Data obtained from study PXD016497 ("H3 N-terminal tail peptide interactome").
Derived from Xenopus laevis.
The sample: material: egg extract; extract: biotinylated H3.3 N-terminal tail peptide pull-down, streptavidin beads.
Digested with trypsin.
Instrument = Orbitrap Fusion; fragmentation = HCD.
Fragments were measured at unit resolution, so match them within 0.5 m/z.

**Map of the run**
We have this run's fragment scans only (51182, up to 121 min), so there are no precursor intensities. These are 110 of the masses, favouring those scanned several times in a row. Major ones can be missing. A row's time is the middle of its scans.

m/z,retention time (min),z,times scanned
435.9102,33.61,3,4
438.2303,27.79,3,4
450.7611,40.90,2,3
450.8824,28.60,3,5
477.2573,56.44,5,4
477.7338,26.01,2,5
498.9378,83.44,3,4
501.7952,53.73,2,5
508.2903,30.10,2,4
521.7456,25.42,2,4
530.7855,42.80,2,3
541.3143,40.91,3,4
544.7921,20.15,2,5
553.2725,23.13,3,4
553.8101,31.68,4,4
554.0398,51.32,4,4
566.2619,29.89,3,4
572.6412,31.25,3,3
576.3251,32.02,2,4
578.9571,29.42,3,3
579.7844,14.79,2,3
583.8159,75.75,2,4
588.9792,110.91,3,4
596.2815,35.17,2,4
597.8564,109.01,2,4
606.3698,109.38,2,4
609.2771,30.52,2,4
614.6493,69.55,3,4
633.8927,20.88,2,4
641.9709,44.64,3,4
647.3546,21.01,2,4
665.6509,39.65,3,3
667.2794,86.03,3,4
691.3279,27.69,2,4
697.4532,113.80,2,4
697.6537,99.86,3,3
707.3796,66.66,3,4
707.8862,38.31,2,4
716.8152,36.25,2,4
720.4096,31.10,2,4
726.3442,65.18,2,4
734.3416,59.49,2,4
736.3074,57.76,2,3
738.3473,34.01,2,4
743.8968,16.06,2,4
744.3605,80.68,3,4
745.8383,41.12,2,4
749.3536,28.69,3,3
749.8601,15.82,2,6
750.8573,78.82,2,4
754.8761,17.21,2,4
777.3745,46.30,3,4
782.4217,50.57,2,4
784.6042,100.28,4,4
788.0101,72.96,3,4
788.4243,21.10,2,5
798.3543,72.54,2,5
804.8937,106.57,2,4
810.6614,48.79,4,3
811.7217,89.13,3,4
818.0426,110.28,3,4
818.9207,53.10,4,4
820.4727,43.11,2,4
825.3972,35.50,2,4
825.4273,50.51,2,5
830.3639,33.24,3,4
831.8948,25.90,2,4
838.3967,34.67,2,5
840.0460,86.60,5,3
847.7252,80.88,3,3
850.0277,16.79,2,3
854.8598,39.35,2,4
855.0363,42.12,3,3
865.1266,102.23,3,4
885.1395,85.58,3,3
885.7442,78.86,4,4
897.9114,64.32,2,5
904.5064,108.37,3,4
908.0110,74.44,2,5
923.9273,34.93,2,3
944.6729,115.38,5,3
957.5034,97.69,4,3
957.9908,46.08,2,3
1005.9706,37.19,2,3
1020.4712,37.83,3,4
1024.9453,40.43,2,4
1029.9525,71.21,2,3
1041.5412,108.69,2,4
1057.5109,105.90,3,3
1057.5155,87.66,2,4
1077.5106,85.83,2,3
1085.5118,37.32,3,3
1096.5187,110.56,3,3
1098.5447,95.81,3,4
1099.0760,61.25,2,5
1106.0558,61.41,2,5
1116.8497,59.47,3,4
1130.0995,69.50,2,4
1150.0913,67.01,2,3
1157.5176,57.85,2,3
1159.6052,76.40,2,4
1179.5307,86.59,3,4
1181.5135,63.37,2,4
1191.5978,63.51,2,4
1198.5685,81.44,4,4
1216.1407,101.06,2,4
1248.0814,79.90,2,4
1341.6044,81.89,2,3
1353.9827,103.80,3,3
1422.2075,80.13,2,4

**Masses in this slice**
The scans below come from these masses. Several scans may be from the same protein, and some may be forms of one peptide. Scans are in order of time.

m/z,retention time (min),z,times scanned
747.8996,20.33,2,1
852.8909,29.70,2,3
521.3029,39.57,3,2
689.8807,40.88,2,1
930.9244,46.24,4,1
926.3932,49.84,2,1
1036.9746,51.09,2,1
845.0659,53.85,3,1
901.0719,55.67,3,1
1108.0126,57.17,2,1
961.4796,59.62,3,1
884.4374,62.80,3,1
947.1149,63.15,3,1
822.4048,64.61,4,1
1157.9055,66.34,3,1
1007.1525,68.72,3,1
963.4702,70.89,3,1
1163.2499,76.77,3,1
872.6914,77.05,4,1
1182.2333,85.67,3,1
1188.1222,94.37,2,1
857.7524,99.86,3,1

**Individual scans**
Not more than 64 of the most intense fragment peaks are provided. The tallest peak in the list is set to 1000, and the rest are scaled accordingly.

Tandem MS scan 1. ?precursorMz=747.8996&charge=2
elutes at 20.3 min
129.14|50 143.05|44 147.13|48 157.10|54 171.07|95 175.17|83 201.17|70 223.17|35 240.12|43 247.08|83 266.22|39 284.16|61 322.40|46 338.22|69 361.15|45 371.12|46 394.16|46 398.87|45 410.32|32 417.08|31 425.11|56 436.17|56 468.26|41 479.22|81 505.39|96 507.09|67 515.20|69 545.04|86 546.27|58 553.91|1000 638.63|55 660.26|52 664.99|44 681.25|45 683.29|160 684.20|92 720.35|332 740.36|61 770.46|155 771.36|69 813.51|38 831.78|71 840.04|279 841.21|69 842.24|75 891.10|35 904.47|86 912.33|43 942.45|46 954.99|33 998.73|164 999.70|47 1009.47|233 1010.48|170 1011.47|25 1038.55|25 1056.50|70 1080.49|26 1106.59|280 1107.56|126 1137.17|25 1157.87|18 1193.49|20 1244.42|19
Hits:
1. ISTSPPAASPAPVSGR | 99%
Explained peaks: y1-H2O+ at 157.10, y1+ at 175.17, b2+ at 201.17, b3-H2O+ at 284.16, a4+ at 361.15, b4-H2O+ at 371.12, b5-H2O+ at 468.26, y11++ at 505.39, y5+ at 515.20, y12-H2O++ at 545.04, y12++ at 553.91, y7+ at 683.29, y7+ M+1 at 684.20, y8+ at 770.46, y8+ M+1 at 771.36, y10+ at 912.33, y11+ at 1009.47, y11+ M+1 at 1010.48, y12+ at 1106.59, y12+ M+1 at 1107.56, y13+ at 1193.49

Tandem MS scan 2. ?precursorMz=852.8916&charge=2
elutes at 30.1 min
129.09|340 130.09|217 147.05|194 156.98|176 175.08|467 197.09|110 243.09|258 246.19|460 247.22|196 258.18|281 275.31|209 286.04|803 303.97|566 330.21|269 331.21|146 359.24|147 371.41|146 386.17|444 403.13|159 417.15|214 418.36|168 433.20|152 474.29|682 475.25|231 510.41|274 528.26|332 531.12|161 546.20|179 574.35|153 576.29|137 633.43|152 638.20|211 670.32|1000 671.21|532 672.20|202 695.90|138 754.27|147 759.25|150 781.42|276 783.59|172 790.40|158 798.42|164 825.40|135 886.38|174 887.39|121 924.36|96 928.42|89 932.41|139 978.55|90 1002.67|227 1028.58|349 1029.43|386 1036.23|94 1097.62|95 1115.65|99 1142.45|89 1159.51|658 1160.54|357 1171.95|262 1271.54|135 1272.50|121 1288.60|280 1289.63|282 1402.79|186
Hits:
1. SSELEMDDQPVAQQK | 99%
Explained peaks: y1-H2O+ at 129.09, a2+ or y1+ at 147.05, b2-H2O+ at 156.98, b2+ at 175.08, y2-NH3+ at 258.18, y2+ at 275.31, b3-H2O+ at 286.04, b3+ at 303.97, y3-NH3+ at 386.17, y3+ at 403.13, b4+ at 417.15, y4+ at 474.29, y4+ M+1 at 475.25, b5-H2O+ at 528.26, b5+ at 546.20, y6+ at 670.32, y6+ M+1 at 671.21, y7-NH3+ at 781.42, y7+ at 798.42, y9+ at 1028.58, y10+ at 1159.51, y10+ M+1 at 1160.54, y11-NH3+ at 1271.54, y11-NH3+ M+1 at 1272.50, y11+ at 1288.60, y11+ M+1 at 1289.63

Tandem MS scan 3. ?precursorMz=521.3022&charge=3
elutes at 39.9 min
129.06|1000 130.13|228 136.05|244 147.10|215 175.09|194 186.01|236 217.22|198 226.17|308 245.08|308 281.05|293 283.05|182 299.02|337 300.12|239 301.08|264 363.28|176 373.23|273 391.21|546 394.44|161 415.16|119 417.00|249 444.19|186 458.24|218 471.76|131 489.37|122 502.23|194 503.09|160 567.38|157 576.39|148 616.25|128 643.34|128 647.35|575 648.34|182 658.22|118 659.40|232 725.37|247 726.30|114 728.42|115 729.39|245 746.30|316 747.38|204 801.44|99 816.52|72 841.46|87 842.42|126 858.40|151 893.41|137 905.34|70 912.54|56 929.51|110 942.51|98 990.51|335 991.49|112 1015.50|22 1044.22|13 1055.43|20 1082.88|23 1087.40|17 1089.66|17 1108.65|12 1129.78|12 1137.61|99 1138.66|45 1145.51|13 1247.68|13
Hits:
1. KAPKFPFVAGQPFK | 99%
Explained peaks: y1-H2O+ at 129.06, y1+ at 147.10, y3-H2O+ at 373.23, y3+ at 391.21, b8++ at 458.24, y4-NH3+ at 502.23, y5+ at 576.39, y6+ at 647.35, y6+ M+1 at 648.34, y7-NH3+ at 729.39, y7+ at 746.30, b7+ at 816.52, y8+ at 893.41, y9+ at 990.51, y9+ M+1 at 991.49, a10+ at 1015.50, y10+ at 1137.61, y10+ M+1 at 1138.66

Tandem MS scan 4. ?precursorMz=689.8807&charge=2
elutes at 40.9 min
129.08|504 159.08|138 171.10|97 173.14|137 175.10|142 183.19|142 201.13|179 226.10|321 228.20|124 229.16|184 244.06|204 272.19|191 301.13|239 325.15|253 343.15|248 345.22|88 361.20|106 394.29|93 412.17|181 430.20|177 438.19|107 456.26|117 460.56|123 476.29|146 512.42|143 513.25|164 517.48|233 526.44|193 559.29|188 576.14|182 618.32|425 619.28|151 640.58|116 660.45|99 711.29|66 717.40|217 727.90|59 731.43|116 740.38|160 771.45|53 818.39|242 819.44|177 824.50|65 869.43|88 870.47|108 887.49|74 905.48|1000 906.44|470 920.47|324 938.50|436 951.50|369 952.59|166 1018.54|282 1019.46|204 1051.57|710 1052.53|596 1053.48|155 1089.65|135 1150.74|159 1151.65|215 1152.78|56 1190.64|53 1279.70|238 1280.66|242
Hits:
1. TSTALSTVGTAITR | 99%
Explained peaks: b2-H2O+ at 171.10, y1+ at 175.10, b3-H2O+ at 272.19, b4-H2O+ at 343.15, b4+ at 361.20, b5-H2O+ at 456.26, y6+ at 618.32, y6+ M+1 at 619.28, y7+ at 717.40, b9+ or y8+ at 818.39, y9-H2O+ at 887.49, y9+ at 905.48, y9+ M+1 at 906.44, y10+ at 1018.54, y10+ M+1 at 1019.46, y11+ at 1089.65, y12+ at 1190.64

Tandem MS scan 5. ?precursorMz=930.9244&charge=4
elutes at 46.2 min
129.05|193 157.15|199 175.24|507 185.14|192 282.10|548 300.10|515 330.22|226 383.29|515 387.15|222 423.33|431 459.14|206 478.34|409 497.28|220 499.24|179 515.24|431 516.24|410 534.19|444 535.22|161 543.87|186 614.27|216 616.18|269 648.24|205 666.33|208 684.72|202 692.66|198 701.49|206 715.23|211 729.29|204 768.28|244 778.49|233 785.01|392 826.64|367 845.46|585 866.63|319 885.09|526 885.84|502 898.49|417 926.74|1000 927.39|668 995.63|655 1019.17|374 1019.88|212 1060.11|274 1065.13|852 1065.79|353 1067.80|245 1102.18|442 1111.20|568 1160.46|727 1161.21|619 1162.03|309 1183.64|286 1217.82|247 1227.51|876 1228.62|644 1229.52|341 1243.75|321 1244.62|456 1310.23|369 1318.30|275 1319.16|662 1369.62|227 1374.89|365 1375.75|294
Hits:
1. LASEQHAEEEEDFAEERYGVPSMIQSQDKPDR | 99%
Explained peaks: a2+ or y1-H2O+ at 157.15, y1+ at 175.24, b2+ at 185.14, b4-H2O+ at 383.29, y3+ at 387.15, y7++ at 423.33, y4-H2O+ at 497.28, y4+ at 515.24, y9++ at 543.87, b6-H2O+ at 648.24, b6+ at 666.33, b12++ at 684.72, y12++ at 701.49, y7+ at 845.46, y22+++ or b8+ at 866.63, precursor-H2O++++ at 926.74, b9+ or y25+++ at 995.63, y27+++ at 1065.13, b19++ at 1111.20, b20++ at 1160.46, y10+ at 1217.82, b23++ at 1318.30, b24++ at 1374.89

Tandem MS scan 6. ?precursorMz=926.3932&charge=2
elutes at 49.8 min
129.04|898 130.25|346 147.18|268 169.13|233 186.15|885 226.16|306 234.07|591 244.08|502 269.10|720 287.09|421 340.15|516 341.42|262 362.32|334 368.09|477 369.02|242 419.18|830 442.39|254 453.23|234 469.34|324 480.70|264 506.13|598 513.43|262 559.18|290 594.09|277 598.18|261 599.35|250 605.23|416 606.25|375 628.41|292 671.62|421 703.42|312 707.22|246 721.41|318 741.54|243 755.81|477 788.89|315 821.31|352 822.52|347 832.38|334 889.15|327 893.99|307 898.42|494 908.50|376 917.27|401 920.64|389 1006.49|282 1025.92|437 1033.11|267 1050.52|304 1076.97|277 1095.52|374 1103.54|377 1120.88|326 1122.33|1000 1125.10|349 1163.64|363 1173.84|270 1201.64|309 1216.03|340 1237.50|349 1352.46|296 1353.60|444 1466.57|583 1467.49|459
Hits:
1. GQTVNDDWDTDWGQSK | 99%
Explained peaks: y1-H2O+ at 129.04, y1+ at 147.18, b2-NH3+ at 169.13, b2+ at 186.15, y2+ at 234.07, b3-H2O+ at 269.10, b3+ at 287.09, b4-H2O+ at 368.09, y4+ at 419.18, b6-NH3+ at 598.18, y5+ at 605.23, y7+ at 821.31, precursor-H2O++ at 917.27, y9+ at 1122.33, y10+ at 1237.50, y11+ at 1352.46, y12+ at 1466.57, y12+ M+1 at 1467.49

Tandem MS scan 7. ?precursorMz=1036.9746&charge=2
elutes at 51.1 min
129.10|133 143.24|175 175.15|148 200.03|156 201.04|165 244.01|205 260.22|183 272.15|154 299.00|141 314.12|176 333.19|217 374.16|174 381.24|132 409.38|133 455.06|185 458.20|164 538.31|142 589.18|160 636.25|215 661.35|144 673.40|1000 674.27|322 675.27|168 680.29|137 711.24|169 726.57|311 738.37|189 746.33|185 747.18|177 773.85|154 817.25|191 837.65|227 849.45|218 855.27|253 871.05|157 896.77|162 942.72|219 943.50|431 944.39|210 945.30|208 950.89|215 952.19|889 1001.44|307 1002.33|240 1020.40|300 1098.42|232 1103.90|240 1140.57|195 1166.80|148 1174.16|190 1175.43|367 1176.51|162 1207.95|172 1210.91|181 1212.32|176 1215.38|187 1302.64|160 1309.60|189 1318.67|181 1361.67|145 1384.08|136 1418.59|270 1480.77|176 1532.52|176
Hits:
1. AVPSWNNESSGAAEPGWGTR | 90%
Explained peaks: y1+ at 175.15, y3+ at 333.19, y6+ at 673.40, y6+ M+1 at 674.27, y9+ at 944.39, y18++ at 952.19, y10+ at 1001.44, y10+ M+1 at 1002.33, y12+ at 1175.43, y12+ M+1 at 1176.51, y14+ at 1418.59, y15+ at 1532.52

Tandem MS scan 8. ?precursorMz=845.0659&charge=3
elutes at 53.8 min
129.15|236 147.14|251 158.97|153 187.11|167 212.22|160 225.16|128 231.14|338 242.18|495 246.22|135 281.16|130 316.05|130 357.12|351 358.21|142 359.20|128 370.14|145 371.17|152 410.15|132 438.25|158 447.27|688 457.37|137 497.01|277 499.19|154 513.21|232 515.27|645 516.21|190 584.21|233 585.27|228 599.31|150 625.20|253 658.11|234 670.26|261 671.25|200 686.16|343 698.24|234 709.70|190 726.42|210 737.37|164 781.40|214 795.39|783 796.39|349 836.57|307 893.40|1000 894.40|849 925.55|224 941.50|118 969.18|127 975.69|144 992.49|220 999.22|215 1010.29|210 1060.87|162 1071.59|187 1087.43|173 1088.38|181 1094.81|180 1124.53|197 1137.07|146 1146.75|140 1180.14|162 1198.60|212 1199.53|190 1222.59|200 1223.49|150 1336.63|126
Hits:
1. IQQSDNPTGEQITEVPNS[Phospho]PATVK | 98%
Explained peaks: y1-H2O+ at 129.15, y1+ at 147.14, b2-NH3+ at 225.16, b2+ at 242.18, y2+ at 246.22, b3+ at 370.14, y8++ at 447.27, b4+ at 457.37, y5+ at 515.27, y5+ M+1 at 516.21, y8-H3PO4+ at 795.39, y7+ at 796.39, y8+ at 893.40, b9+ at 941.50, y9+ at 992.49, b18++ at 1010.29, y21++ at 1146.75, b11+ at 1198.60, b11+ M+1 at 1199.53, y11+ at 1222.59, y11+ M+1 at 1223.49

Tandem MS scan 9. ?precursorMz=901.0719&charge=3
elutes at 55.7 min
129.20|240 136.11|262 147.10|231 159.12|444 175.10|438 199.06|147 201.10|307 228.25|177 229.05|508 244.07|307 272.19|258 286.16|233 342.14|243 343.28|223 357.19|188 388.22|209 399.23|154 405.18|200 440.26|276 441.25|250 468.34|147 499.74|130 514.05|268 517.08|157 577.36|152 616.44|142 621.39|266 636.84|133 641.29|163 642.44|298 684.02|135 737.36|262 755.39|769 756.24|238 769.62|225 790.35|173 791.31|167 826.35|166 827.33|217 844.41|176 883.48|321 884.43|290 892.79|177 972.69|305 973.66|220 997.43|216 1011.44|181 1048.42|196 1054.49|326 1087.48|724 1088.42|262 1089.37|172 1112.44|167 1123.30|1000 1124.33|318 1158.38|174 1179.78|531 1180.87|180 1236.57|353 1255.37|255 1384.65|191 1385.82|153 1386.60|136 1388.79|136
Hits:
1. SSSGWGEVGQNEVGSWGNGANSNPAPR | 99%
Explained peaks: a2+ at 147.10, immonium W at 159.12, y1+ or b2+ at 175.10, b3-H2O+ at 244.07, y2+ at 272.19, y4+ at 440.26, y6+ at 641.29, y14-H2O++ at 684.02, y7-H2O+ at 737.36, y7+ at 755.39, y7+ M+1 at 756.24, b8+ at 790.35, y8+ at 826.35, y9+ at 883.48, y10+ at 997.43, y11+ at 1054.49, b24++ at 1179.78, y14+ at 1384.65, y14+ M+1 at 1385.82

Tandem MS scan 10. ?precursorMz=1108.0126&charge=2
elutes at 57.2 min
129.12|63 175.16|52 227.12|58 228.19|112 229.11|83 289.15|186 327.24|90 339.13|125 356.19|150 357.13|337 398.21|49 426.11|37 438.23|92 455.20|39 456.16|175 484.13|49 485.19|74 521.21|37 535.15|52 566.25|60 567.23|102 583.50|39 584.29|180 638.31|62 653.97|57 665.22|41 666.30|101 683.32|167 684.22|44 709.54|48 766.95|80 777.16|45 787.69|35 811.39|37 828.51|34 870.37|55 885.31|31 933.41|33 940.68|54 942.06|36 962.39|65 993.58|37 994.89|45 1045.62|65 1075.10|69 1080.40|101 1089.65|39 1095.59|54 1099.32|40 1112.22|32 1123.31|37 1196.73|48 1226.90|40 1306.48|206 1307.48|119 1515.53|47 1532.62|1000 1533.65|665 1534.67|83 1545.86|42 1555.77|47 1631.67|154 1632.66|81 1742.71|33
Hits:
1. VEQVQVPEPESSELEMDNR | 99%
Explained peaks: y1+ at 175.16, b2+ at 229.11, y2+ at 289.15, b3-H2O+ at 339.13, b3+ at 357.13, b4-H2O+ at 438.23, b4+ at 456.16, y4+ at 535.15, b5-H2O+ at 566.25, b5-NH3+ at 567.23, b5+ at 584.29, y11++ at 653.97, b6-H2O+ at 665.22, b6-NH3+ at 666.30, b6+ at 683.32, b6+ M+1 at 684.22, y13++ at 766.95, y6+ at 777.16, y8+ at 993.58, y9+ at 1080.40, y11+ at 1306.48, y11+ M+1 at 1307.48, y13-NH3+ at 1515.53, y13+ at 1532.62, y13+ M+1 at 1533.65, y14+ at 1631.67, y14+ M+1 at 1632.66, y15-NH3+ at 1742.71

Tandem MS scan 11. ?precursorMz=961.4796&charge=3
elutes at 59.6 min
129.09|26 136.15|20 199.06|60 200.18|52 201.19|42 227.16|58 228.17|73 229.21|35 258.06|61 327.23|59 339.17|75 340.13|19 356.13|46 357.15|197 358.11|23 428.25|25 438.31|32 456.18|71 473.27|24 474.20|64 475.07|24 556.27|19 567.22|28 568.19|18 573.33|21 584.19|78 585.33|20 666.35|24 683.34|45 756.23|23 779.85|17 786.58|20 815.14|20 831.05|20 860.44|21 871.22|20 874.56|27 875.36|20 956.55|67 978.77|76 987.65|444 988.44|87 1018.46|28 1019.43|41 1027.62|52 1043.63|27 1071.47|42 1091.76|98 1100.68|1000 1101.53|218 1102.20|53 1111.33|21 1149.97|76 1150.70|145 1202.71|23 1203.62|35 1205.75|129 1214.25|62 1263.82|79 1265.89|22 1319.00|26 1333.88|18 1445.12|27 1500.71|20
Compared with scan 10, this peptide measures about 667.41 Da heavier. The peaks in common include that scan's b3+, b5+ and b6+. Moved by the same mass, divided by the ion's charge: that scan's y2+ to 956.55 (y8+ here), y4+ to 1202.71 (y10+ here), y11++ to 987.65 (y17++ here), y13++ to 1100.68 (y19++ here).
Hits:
1. VEQVQVPEPESSELEMDNRLVAQQK | 99%
Explained peaks: y1-H2O+ at 129.09, y2-NH3+ at 258.06, b3-H2O+ at 339.17, b3+ at 357.15, b3+ M+1 at 358.11, y4+ at 474.20, y4+ M+1 at 475.07, b5-NH3+ at 567.22, y5+ at 573.33, b5+ at 584.19, b5+ M+1 at 585.33, b6+ at 683.34, y15++ at 874.56, y8+ at 956.55, y17++ at 987.65, y9+ at 1071.47, y19-H2O++ at 1091.76, y19++ at 1100.68, y20++ at 1149.97, y10+ at 1202.71, y21++ at 1214.25, y22++ at 1263.82

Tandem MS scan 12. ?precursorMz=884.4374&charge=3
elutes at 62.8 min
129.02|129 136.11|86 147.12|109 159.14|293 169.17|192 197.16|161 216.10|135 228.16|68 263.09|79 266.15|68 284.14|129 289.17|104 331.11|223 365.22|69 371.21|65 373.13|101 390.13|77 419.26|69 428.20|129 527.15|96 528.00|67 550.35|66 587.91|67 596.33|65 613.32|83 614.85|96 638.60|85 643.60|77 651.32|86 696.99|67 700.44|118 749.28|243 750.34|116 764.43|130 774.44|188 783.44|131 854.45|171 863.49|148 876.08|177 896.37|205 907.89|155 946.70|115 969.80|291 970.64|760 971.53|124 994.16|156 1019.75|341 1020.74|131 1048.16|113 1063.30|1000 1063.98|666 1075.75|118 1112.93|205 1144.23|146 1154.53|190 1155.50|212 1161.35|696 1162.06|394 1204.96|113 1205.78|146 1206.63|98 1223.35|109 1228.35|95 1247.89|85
Hits:
1. TGGDPVSVFTYEIRPGAEEQTQAAK | 99%
Explained peaks: y1-H2O+ at 129.02, immonium Y at 136.11, y1+ at 147.12, b2+ at 159.14, b3+ at 216.10, y3+ at 289.17, b4+ at 331.11, b5+ at 428.20, b6+ at 527.15, b7-H2O+ at 596.33, y12++ at 643.60, y14++ at 764.43, y16++ at 896.37, y17++ at 969.80, y18++ at 1019.75, y19++ at 1063.30, y20++ at 1112.93, y21++ at 1161.35

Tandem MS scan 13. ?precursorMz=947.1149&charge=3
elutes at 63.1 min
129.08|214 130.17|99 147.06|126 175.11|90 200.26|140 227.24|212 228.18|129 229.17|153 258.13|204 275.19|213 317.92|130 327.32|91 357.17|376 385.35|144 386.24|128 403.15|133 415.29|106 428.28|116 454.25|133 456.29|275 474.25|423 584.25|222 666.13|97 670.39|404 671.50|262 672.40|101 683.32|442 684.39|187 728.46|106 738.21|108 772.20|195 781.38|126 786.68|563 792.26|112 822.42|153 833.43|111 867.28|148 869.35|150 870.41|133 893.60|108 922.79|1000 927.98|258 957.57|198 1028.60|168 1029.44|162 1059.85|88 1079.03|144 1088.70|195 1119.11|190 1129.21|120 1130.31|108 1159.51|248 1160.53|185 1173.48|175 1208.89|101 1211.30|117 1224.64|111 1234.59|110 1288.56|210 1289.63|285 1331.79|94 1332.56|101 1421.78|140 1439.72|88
Relative to scan 2, this peptide measures about 1134.55 Da heavier. The peaks in common include scan 2's y2+, y3+, y4+, y6+, y9+, y10+ and y11+.
Hits:
1. VEQVQVPEPESSELEMDDQPVAQQK | 99%
Explained peaks: y1-H2O+ at 129.08, y1+ at 147.06, b2+ at 229.17, y2-NH3+ at 258.13, y2+ at 275.19, b3+ at 357.17, y3+ at 403.15, a4+ at 428.28, b4+ or y4-H2O+ at 456.29, y4+ at 474.25, b5+ at 584.25, y6+ at 670.39, b6+ at 683.32, b6+ M+1 at 684.39, y7-NH3+ at 781.38, y9+ at 1028.60, y19++ at 1079.03, y10+ at 1159.51, y10+ M+1 at 1160.53, y11+ at 1288.56

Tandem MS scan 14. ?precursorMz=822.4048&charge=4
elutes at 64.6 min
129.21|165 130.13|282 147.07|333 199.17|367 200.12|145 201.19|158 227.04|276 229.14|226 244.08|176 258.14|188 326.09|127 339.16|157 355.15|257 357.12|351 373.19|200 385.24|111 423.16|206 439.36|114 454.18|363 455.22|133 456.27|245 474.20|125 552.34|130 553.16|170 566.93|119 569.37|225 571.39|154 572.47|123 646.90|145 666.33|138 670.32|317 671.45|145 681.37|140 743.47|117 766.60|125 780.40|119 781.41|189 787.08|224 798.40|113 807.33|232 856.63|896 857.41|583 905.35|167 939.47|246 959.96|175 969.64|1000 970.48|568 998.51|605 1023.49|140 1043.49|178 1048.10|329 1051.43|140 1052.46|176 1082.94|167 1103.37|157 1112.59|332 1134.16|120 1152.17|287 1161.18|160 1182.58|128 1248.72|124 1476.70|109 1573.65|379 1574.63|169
Hits:
1. VEQVLPVEQVQVPEPESSEMEDHPVAQQK selected as M+1 | 98%
Explained peaks: y1-NH3+ at 130.13, y1+ at 147.07, a2+ at 201.19, b2+ at 229.14, y2-NH3+ at 258.14, b3-H2O+ at 339.16, b3+ at 357.12, y3-H2O+ at 385.24, b4+ or y4-H2O+ at 456.27, y4+ at 474.20, b5+ at 569.37, y15+++ at 571.39, y17+++ at 646.90, b6+ at 666.33, y6+ at 670.32, y6+ M+1 at 671.45, y13++ at 743.47, y21+++ at 798.40, y7+ at 807.33, y15++ at 856.63, y8-NH3+ at 905.35, y17++ at 969.64, b19-H2O++ at 1043.49, y9+ at 1051.43, b19++ at 1052.46, y19++ at 1082.94, y10+ or b21++ at 1182.58

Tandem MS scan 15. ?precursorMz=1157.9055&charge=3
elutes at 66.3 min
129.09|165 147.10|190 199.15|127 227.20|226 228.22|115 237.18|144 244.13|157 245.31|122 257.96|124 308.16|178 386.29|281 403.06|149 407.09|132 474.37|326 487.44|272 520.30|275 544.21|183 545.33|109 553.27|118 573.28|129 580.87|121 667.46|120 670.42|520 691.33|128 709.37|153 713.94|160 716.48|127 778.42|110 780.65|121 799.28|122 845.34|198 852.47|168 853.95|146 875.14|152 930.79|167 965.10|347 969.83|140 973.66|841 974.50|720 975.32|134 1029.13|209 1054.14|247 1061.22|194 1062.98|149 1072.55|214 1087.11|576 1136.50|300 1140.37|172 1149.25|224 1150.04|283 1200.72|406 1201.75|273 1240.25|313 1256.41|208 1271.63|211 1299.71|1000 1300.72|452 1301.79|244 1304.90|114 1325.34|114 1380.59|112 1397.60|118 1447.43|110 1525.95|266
Relative to scan 13, this peptide measures about 632.37 Da heavier. Shared peaks include that scan's y1+, y3+, y4+ and y6+.
Hits:
1. VAHVLPVEQVQVPEPESSELEM[Oxidation]DDQPVAQQK | 99%
Explained peaks: y1-H2O+ at 129.09, y1+ at 147.10, b3+ at 308.16, y3-NH3+ at 386.29, y3+ at 403.06, b4+ at 407.09, y4+ at 474.37, b9++ at 487.44, b5+ at 520.30, y5+ at 573.28, y6+ at 670.42, y12++ at 709.37, b7+ at 716.48, b8+ at 845.34, y17-H2O++ at 965.10, b9+ at 973.66, b10+ at 1072.55, y19++ at 1087.11, y20++ at 1136.50, b21++ at 1149.25, b11+ or y21++ at 1200.72, b12+ at 1299.71, b12+ M+1 at 1300.72, b14+ at 1525.95

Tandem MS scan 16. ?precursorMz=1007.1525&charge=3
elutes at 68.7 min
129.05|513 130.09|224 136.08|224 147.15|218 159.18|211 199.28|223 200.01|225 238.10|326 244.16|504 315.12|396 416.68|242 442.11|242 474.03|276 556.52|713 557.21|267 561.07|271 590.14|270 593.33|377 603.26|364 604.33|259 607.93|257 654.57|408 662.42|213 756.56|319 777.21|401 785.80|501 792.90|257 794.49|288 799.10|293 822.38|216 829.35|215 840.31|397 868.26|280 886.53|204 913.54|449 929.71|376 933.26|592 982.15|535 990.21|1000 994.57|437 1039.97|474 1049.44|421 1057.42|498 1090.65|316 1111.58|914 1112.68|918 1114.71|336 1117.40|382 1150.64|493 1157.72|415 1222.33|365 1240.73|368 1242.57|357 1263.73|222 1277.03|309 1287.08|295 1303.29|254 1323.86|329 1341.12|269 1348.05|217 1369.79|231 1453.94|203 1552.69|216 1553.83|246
Hits:
1. AGSASGFSNFNPNTNPSAWPALVQEGNRK selected as M+1 | 55%
2. AGSASGFSNFNPNTNPSAWPALVQ[Deamidated]EGNRK | 5%
Explained peaks (best match): b2+ at 129.05, y1+ at 147.15, immonium W at 159.18, y4+ at 474.03, y15+++ or y10++ at 556.52, y16+++ at 590.14, y5+ at 603.26, y14++ at 777.21, y21+++ at 785.80, y18++ at 990.21, y10+ at 1111.58, y14+ at 1552.69, y14+ M+1 at 1553.83

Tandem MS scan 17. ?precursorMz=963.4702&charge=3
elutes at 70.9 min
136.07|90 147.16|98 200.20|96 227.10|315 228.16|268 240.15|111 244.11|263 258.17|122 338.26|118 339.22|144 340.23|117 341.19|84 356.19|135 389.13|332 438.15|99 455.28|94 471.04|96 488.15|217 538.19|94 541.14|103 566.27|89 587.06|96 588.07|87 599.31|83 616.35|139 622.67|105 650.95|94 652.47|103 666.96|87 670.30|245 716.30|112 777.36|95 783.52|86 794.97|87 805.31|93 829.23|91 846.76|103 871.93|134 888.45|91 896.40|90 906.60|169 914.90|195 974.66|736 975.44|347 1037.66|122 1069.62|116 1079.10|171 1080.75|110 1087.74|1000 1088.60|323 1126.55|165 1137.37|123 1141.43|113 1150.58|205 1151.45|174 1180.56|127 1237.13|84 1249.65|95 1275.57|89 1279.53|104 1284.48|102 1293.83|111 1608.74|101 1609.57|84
Hits:
1. MEQVQVPEPEISELEIDDHPVAQQK | 90%
Explained peaks: y1+ at 147.16, y2-NH3+ at 258.17, b3+ at 389.13, b4+ at 488.15, b5-NH3+ at 599.31, b5+ at 616.35, y6-H2O+ at 652.47, y6+ at 670.30, b14++ or y14++ at 805.31, y17++ at 974.66, y9+ at 1037.66, y19++ at 1087.74, y20++ at 1137.37, y10+ at 1150.58, y10+ M+1 at 1151.45, y11+ at 1279.53, y14+ at 1608.74, y14+ M+1 at 1609.57

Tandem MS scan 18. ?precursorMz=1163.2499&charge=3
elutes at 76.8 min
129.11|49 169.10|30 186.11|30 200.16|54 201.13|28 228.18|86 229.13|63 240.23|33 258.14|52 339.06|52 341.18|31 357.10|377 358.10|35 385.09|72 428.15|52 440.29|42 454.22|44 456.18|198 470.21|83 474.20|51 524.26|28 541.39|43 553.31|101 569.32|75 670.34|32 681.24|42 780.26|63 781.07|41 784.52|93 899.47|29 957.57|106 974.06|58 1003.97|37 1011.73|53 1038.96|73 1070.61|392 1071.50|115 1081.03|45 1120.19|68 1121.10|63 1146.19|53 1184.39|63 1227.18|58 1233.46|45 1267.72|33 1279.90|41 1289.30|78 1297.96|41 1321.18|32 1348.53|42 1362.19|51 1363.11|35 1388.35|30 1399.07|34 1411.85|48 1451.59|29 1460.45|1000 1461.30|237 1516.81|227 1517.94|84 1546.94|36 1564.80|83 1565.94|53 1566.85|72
Hits:
1. VEQVLPVEQVQVPEPERSELGMDDNPVAQQK | 99%
Explained peaks: y1-H2O+ at 129.11, y2-NH3+ at 258.14, b3-H2O+ at 339.06, b3+ at 357.10, b3+ M+1 at 358.10, b4+ at 456.18, y4+ at 474.20, b5+ at 569.32, y6+ at 670.34, y7+ at 784.52, y8+ at 899.47, y17++ at 957.57, y19++ at 1070.61, y20++ at 1120.19, y24++ at 1362.19, y25++ at 1411.85, y26++ at 1460.45, y27++ at 1516.81

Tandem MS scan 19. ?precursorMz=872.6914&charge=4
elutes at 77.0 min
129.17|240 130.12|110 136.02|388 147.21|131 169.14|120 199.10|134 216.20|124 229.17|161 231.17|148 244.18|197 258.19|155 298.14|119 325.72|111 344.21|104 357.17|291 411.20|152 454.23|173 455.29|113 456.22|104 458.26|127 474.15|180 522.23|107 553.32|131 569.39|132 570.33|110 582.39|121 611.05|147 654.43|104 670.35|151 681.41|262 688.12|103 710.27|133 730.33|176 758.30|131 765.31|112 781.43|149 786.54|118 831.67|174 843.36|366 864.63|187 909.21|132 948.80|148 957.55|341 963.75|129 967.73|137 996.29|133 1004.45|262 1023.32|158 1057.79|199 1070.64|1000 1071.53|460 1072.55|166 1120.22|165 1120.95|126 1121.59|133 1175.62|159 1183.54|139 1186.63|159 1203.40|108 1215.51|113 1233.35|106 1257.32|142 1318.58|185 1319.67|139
Same neutral mass as scan 18, at another charge and at about the same time. Shared peaks include scan 18's b3+, b5+, y4+, y6+, y17++, y19++ and y20++.
Hits:
1. VEQVLPVEQVQVPEPERSELGMDDNPVAQQK | 98%
Explained peaks: y1+ at 147.21, b2+ at 229.17, y2-NH3+ at 258.19, b3+ at 357.17, y4+ at 474.15, b5+ at 569.39, y6+ at 670.35, b7+ at 765.31, y16++ at 909.21, y17++ at 957.55, b9-H2O+ at 1004.45, y19++ at 1070.64, y20++ at 1120.22, b10+ at 1121.59

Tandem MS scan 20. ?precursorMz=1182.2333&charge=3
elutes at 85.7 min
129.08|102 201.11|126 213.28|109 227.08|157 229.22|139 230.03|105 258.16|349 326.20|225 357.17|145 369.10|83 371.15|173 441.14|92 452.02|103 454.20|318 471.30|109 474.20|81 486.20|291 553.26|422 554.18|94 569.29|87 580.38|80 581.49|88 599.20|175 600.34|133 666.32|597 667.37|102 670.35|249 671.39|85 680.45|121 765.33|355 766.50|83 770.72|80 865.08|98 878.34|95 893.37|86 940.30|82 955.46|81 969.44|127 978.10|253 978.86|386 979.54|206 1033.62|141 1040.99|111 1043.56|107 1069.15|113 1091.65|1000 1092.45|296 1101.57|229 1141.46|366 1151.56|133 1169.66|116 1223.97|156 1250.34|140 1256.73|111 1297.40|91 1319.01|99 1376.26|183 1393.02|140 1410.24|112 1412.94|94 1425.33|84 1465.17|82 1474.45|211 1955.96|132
Hits:
1. VEQELPVEQVLVPEPECSELEMDDHPVAQQK | 99%
Explained peaks: y1-H2O+ at 129.08, a2+ at 201.11, b2+ at 229.22, y2-NH3+ at 258.16, b3+ at 357.17, y4+ at 474.20, b4+ at 486.20, b5+ at 599.20, y6+ at 670.35, y6+ M+1 at 671.39, y17-H2O++ at 969.44, y17++ at 978.86, y19++ at 1091.65, y20++ at 1141.46, b10+ at 1151.56, y11+ at 1297.40, y25++ at 1425.33, y17+ at 1955.96

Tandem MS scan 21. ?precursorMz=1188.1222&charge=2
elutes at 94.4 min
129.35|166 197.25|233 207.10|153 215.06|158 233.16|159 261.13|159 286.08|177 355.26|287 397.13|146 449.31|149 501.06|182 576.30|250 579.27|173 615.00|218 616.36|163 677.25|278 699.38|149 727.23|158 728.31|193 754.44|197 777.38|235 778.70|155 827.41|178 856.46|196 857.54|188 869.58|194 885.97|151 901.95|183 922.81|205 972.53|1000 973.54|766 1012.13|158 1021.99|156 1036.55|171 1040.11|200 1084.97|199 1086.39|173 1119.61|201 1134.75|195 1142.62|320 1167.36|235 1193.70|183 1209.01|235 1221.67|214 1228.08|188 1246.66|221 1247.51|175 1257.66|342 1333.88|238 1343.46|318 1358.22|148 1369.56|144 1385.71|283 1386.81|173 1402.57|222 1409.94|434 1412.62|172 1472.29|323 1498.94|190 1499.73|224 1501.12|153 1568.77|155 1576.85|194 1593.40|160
Hits:
1. LLEGDSFDLQDAVPVVTTQTVK | 90%
Explained peaks: y5+ at 576.30, y6+ at 677.25, y9+ at 972.53, y9+ M+1 at 973.54, y11+ at 1142.62, y12+ at 1257.66, y13+ at 1385.71, y13+ M+1 at 1386.81, y14+ at 1498.94

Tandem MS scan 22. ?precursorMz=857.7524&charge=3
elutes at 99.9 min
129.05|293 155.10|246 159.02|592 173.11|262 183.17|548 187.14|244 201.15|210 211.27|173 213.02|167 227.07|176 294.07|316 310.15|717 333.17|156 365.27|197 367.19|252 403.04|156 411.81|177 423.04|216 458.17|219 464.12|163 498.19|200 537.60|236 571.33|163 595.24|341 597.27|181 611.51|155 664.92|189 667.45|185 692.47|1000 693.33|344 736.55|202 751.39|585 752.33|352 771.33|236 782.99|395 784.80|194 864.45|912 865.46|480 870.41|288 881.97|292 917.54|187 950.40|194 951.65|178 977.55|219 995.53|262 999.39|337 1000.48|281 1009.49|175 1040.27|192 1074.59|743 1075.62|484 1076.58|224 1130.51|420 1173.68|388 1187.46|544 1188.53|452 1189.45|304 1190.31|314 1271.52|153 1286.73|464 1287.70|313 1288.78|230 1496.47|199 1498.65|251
Hits: no reliable match

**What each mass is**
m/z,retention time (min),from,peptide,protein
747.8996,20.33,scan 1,ISTSPPAASPAPVSGR,pdhx.L
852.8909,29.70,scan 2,SSELEMDDQPVAQQK,dlgap5.L
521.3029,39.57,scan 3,KAPKFPFVAGQPFK,lgals3.L
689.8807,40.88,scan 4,TSTALSTVGTAITR,Tpd52 like 2b (A0A974H2I4)
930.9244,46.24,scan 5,LASEQHAEEEEDFAEERYGVPSMIQSQDKPDR,dars1.L
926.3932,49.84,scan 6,GQTVNDDWDTDWGQSK,scyl1
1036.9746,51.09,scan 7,AVPSWNNESSGAAEPGWGTR,tnrc6b.S
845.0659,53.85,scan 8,IQQSDNPTGEQITEVPNS[Phospho]PATVK,dlgap5.L
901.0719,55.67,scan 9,SSSGWGEVGQNEVGSWGNGANSNPAPR,tnrc6b.S
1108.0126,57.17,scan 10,VEQVQVPEPESSELEMDNR,dlgap5.L
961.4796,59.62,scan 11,VEQVQVPEPESSELEMDNRLVAQQK,dlgap5.L
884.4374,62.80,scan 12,TGGDPVSVFTYEIRPGAEEQTQAAK,scyl1
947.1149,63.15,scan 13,VEQVQVPEPESSELEMDDQPVAQQK,dlgap5.L
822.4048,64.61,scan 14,VEQVLPVEQVQVPEPESSEMEDHPVAQQK selected as M+1,dlgap5.L
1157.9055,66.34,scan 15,VAHVLPVEQVQVPEPESSELEM[Oxidation]DDQPVAQQK,dlgap5.L
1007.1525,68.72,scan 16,AGSASGFSNFNPNTNPSAWPALVQEGNRK selected as M+1 (uncertain),"tnrc6b.S, if the peptide is right"
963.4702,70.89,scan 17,MEQVQVPEPEISELEIDDHPVAQQK,dlgap5.L
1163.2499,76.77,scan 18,VEQVLPVEQVQVPEPERSELGMDDNPVAQQK,dlgap5.L
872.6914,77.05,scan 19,VEQVLPVEQVQVPEPERSELGMDDNPVAQQK,dlgap5.L
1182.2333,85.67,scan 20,VEQELPVEQVLVPEPECSELEMDDHPVAQQK,dlgap5.L
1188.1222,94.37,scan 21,LLEGDSFDLQDAVPVVTTQTVK,krt18-a (or a close relative)
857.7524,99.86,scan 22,not assigned,-

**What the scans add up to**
- Scans 2, 8, 10, 11, 13, 14, 15, 17, 18, 19 and 20: 10 peptides of Uncharacterized protein LOC735156 isoform X1 (dlgap5.L, A0A8J1LF02). These scans cover residues 384-439, 465-495, 652-676, 801-831, 925-953, 1134-1158 and 1399-1421 of its 1599 residues.
- Scans 6 and 12: 2 peptides of N-terminal kinase-like protein (scyl1, Q561M0). These scans cover residues 36-60 and 655-670 of its 827 residues.
- Scans 7 and 9: 2 peptides of Trinucleotide repeat-containing gene 6B protein isoform X1 (tnrc6b.S, A0A8J1KJS1). These scans cover residues 767-786 and 825-851 of its 1893 residues. Scan 16 may belong here too.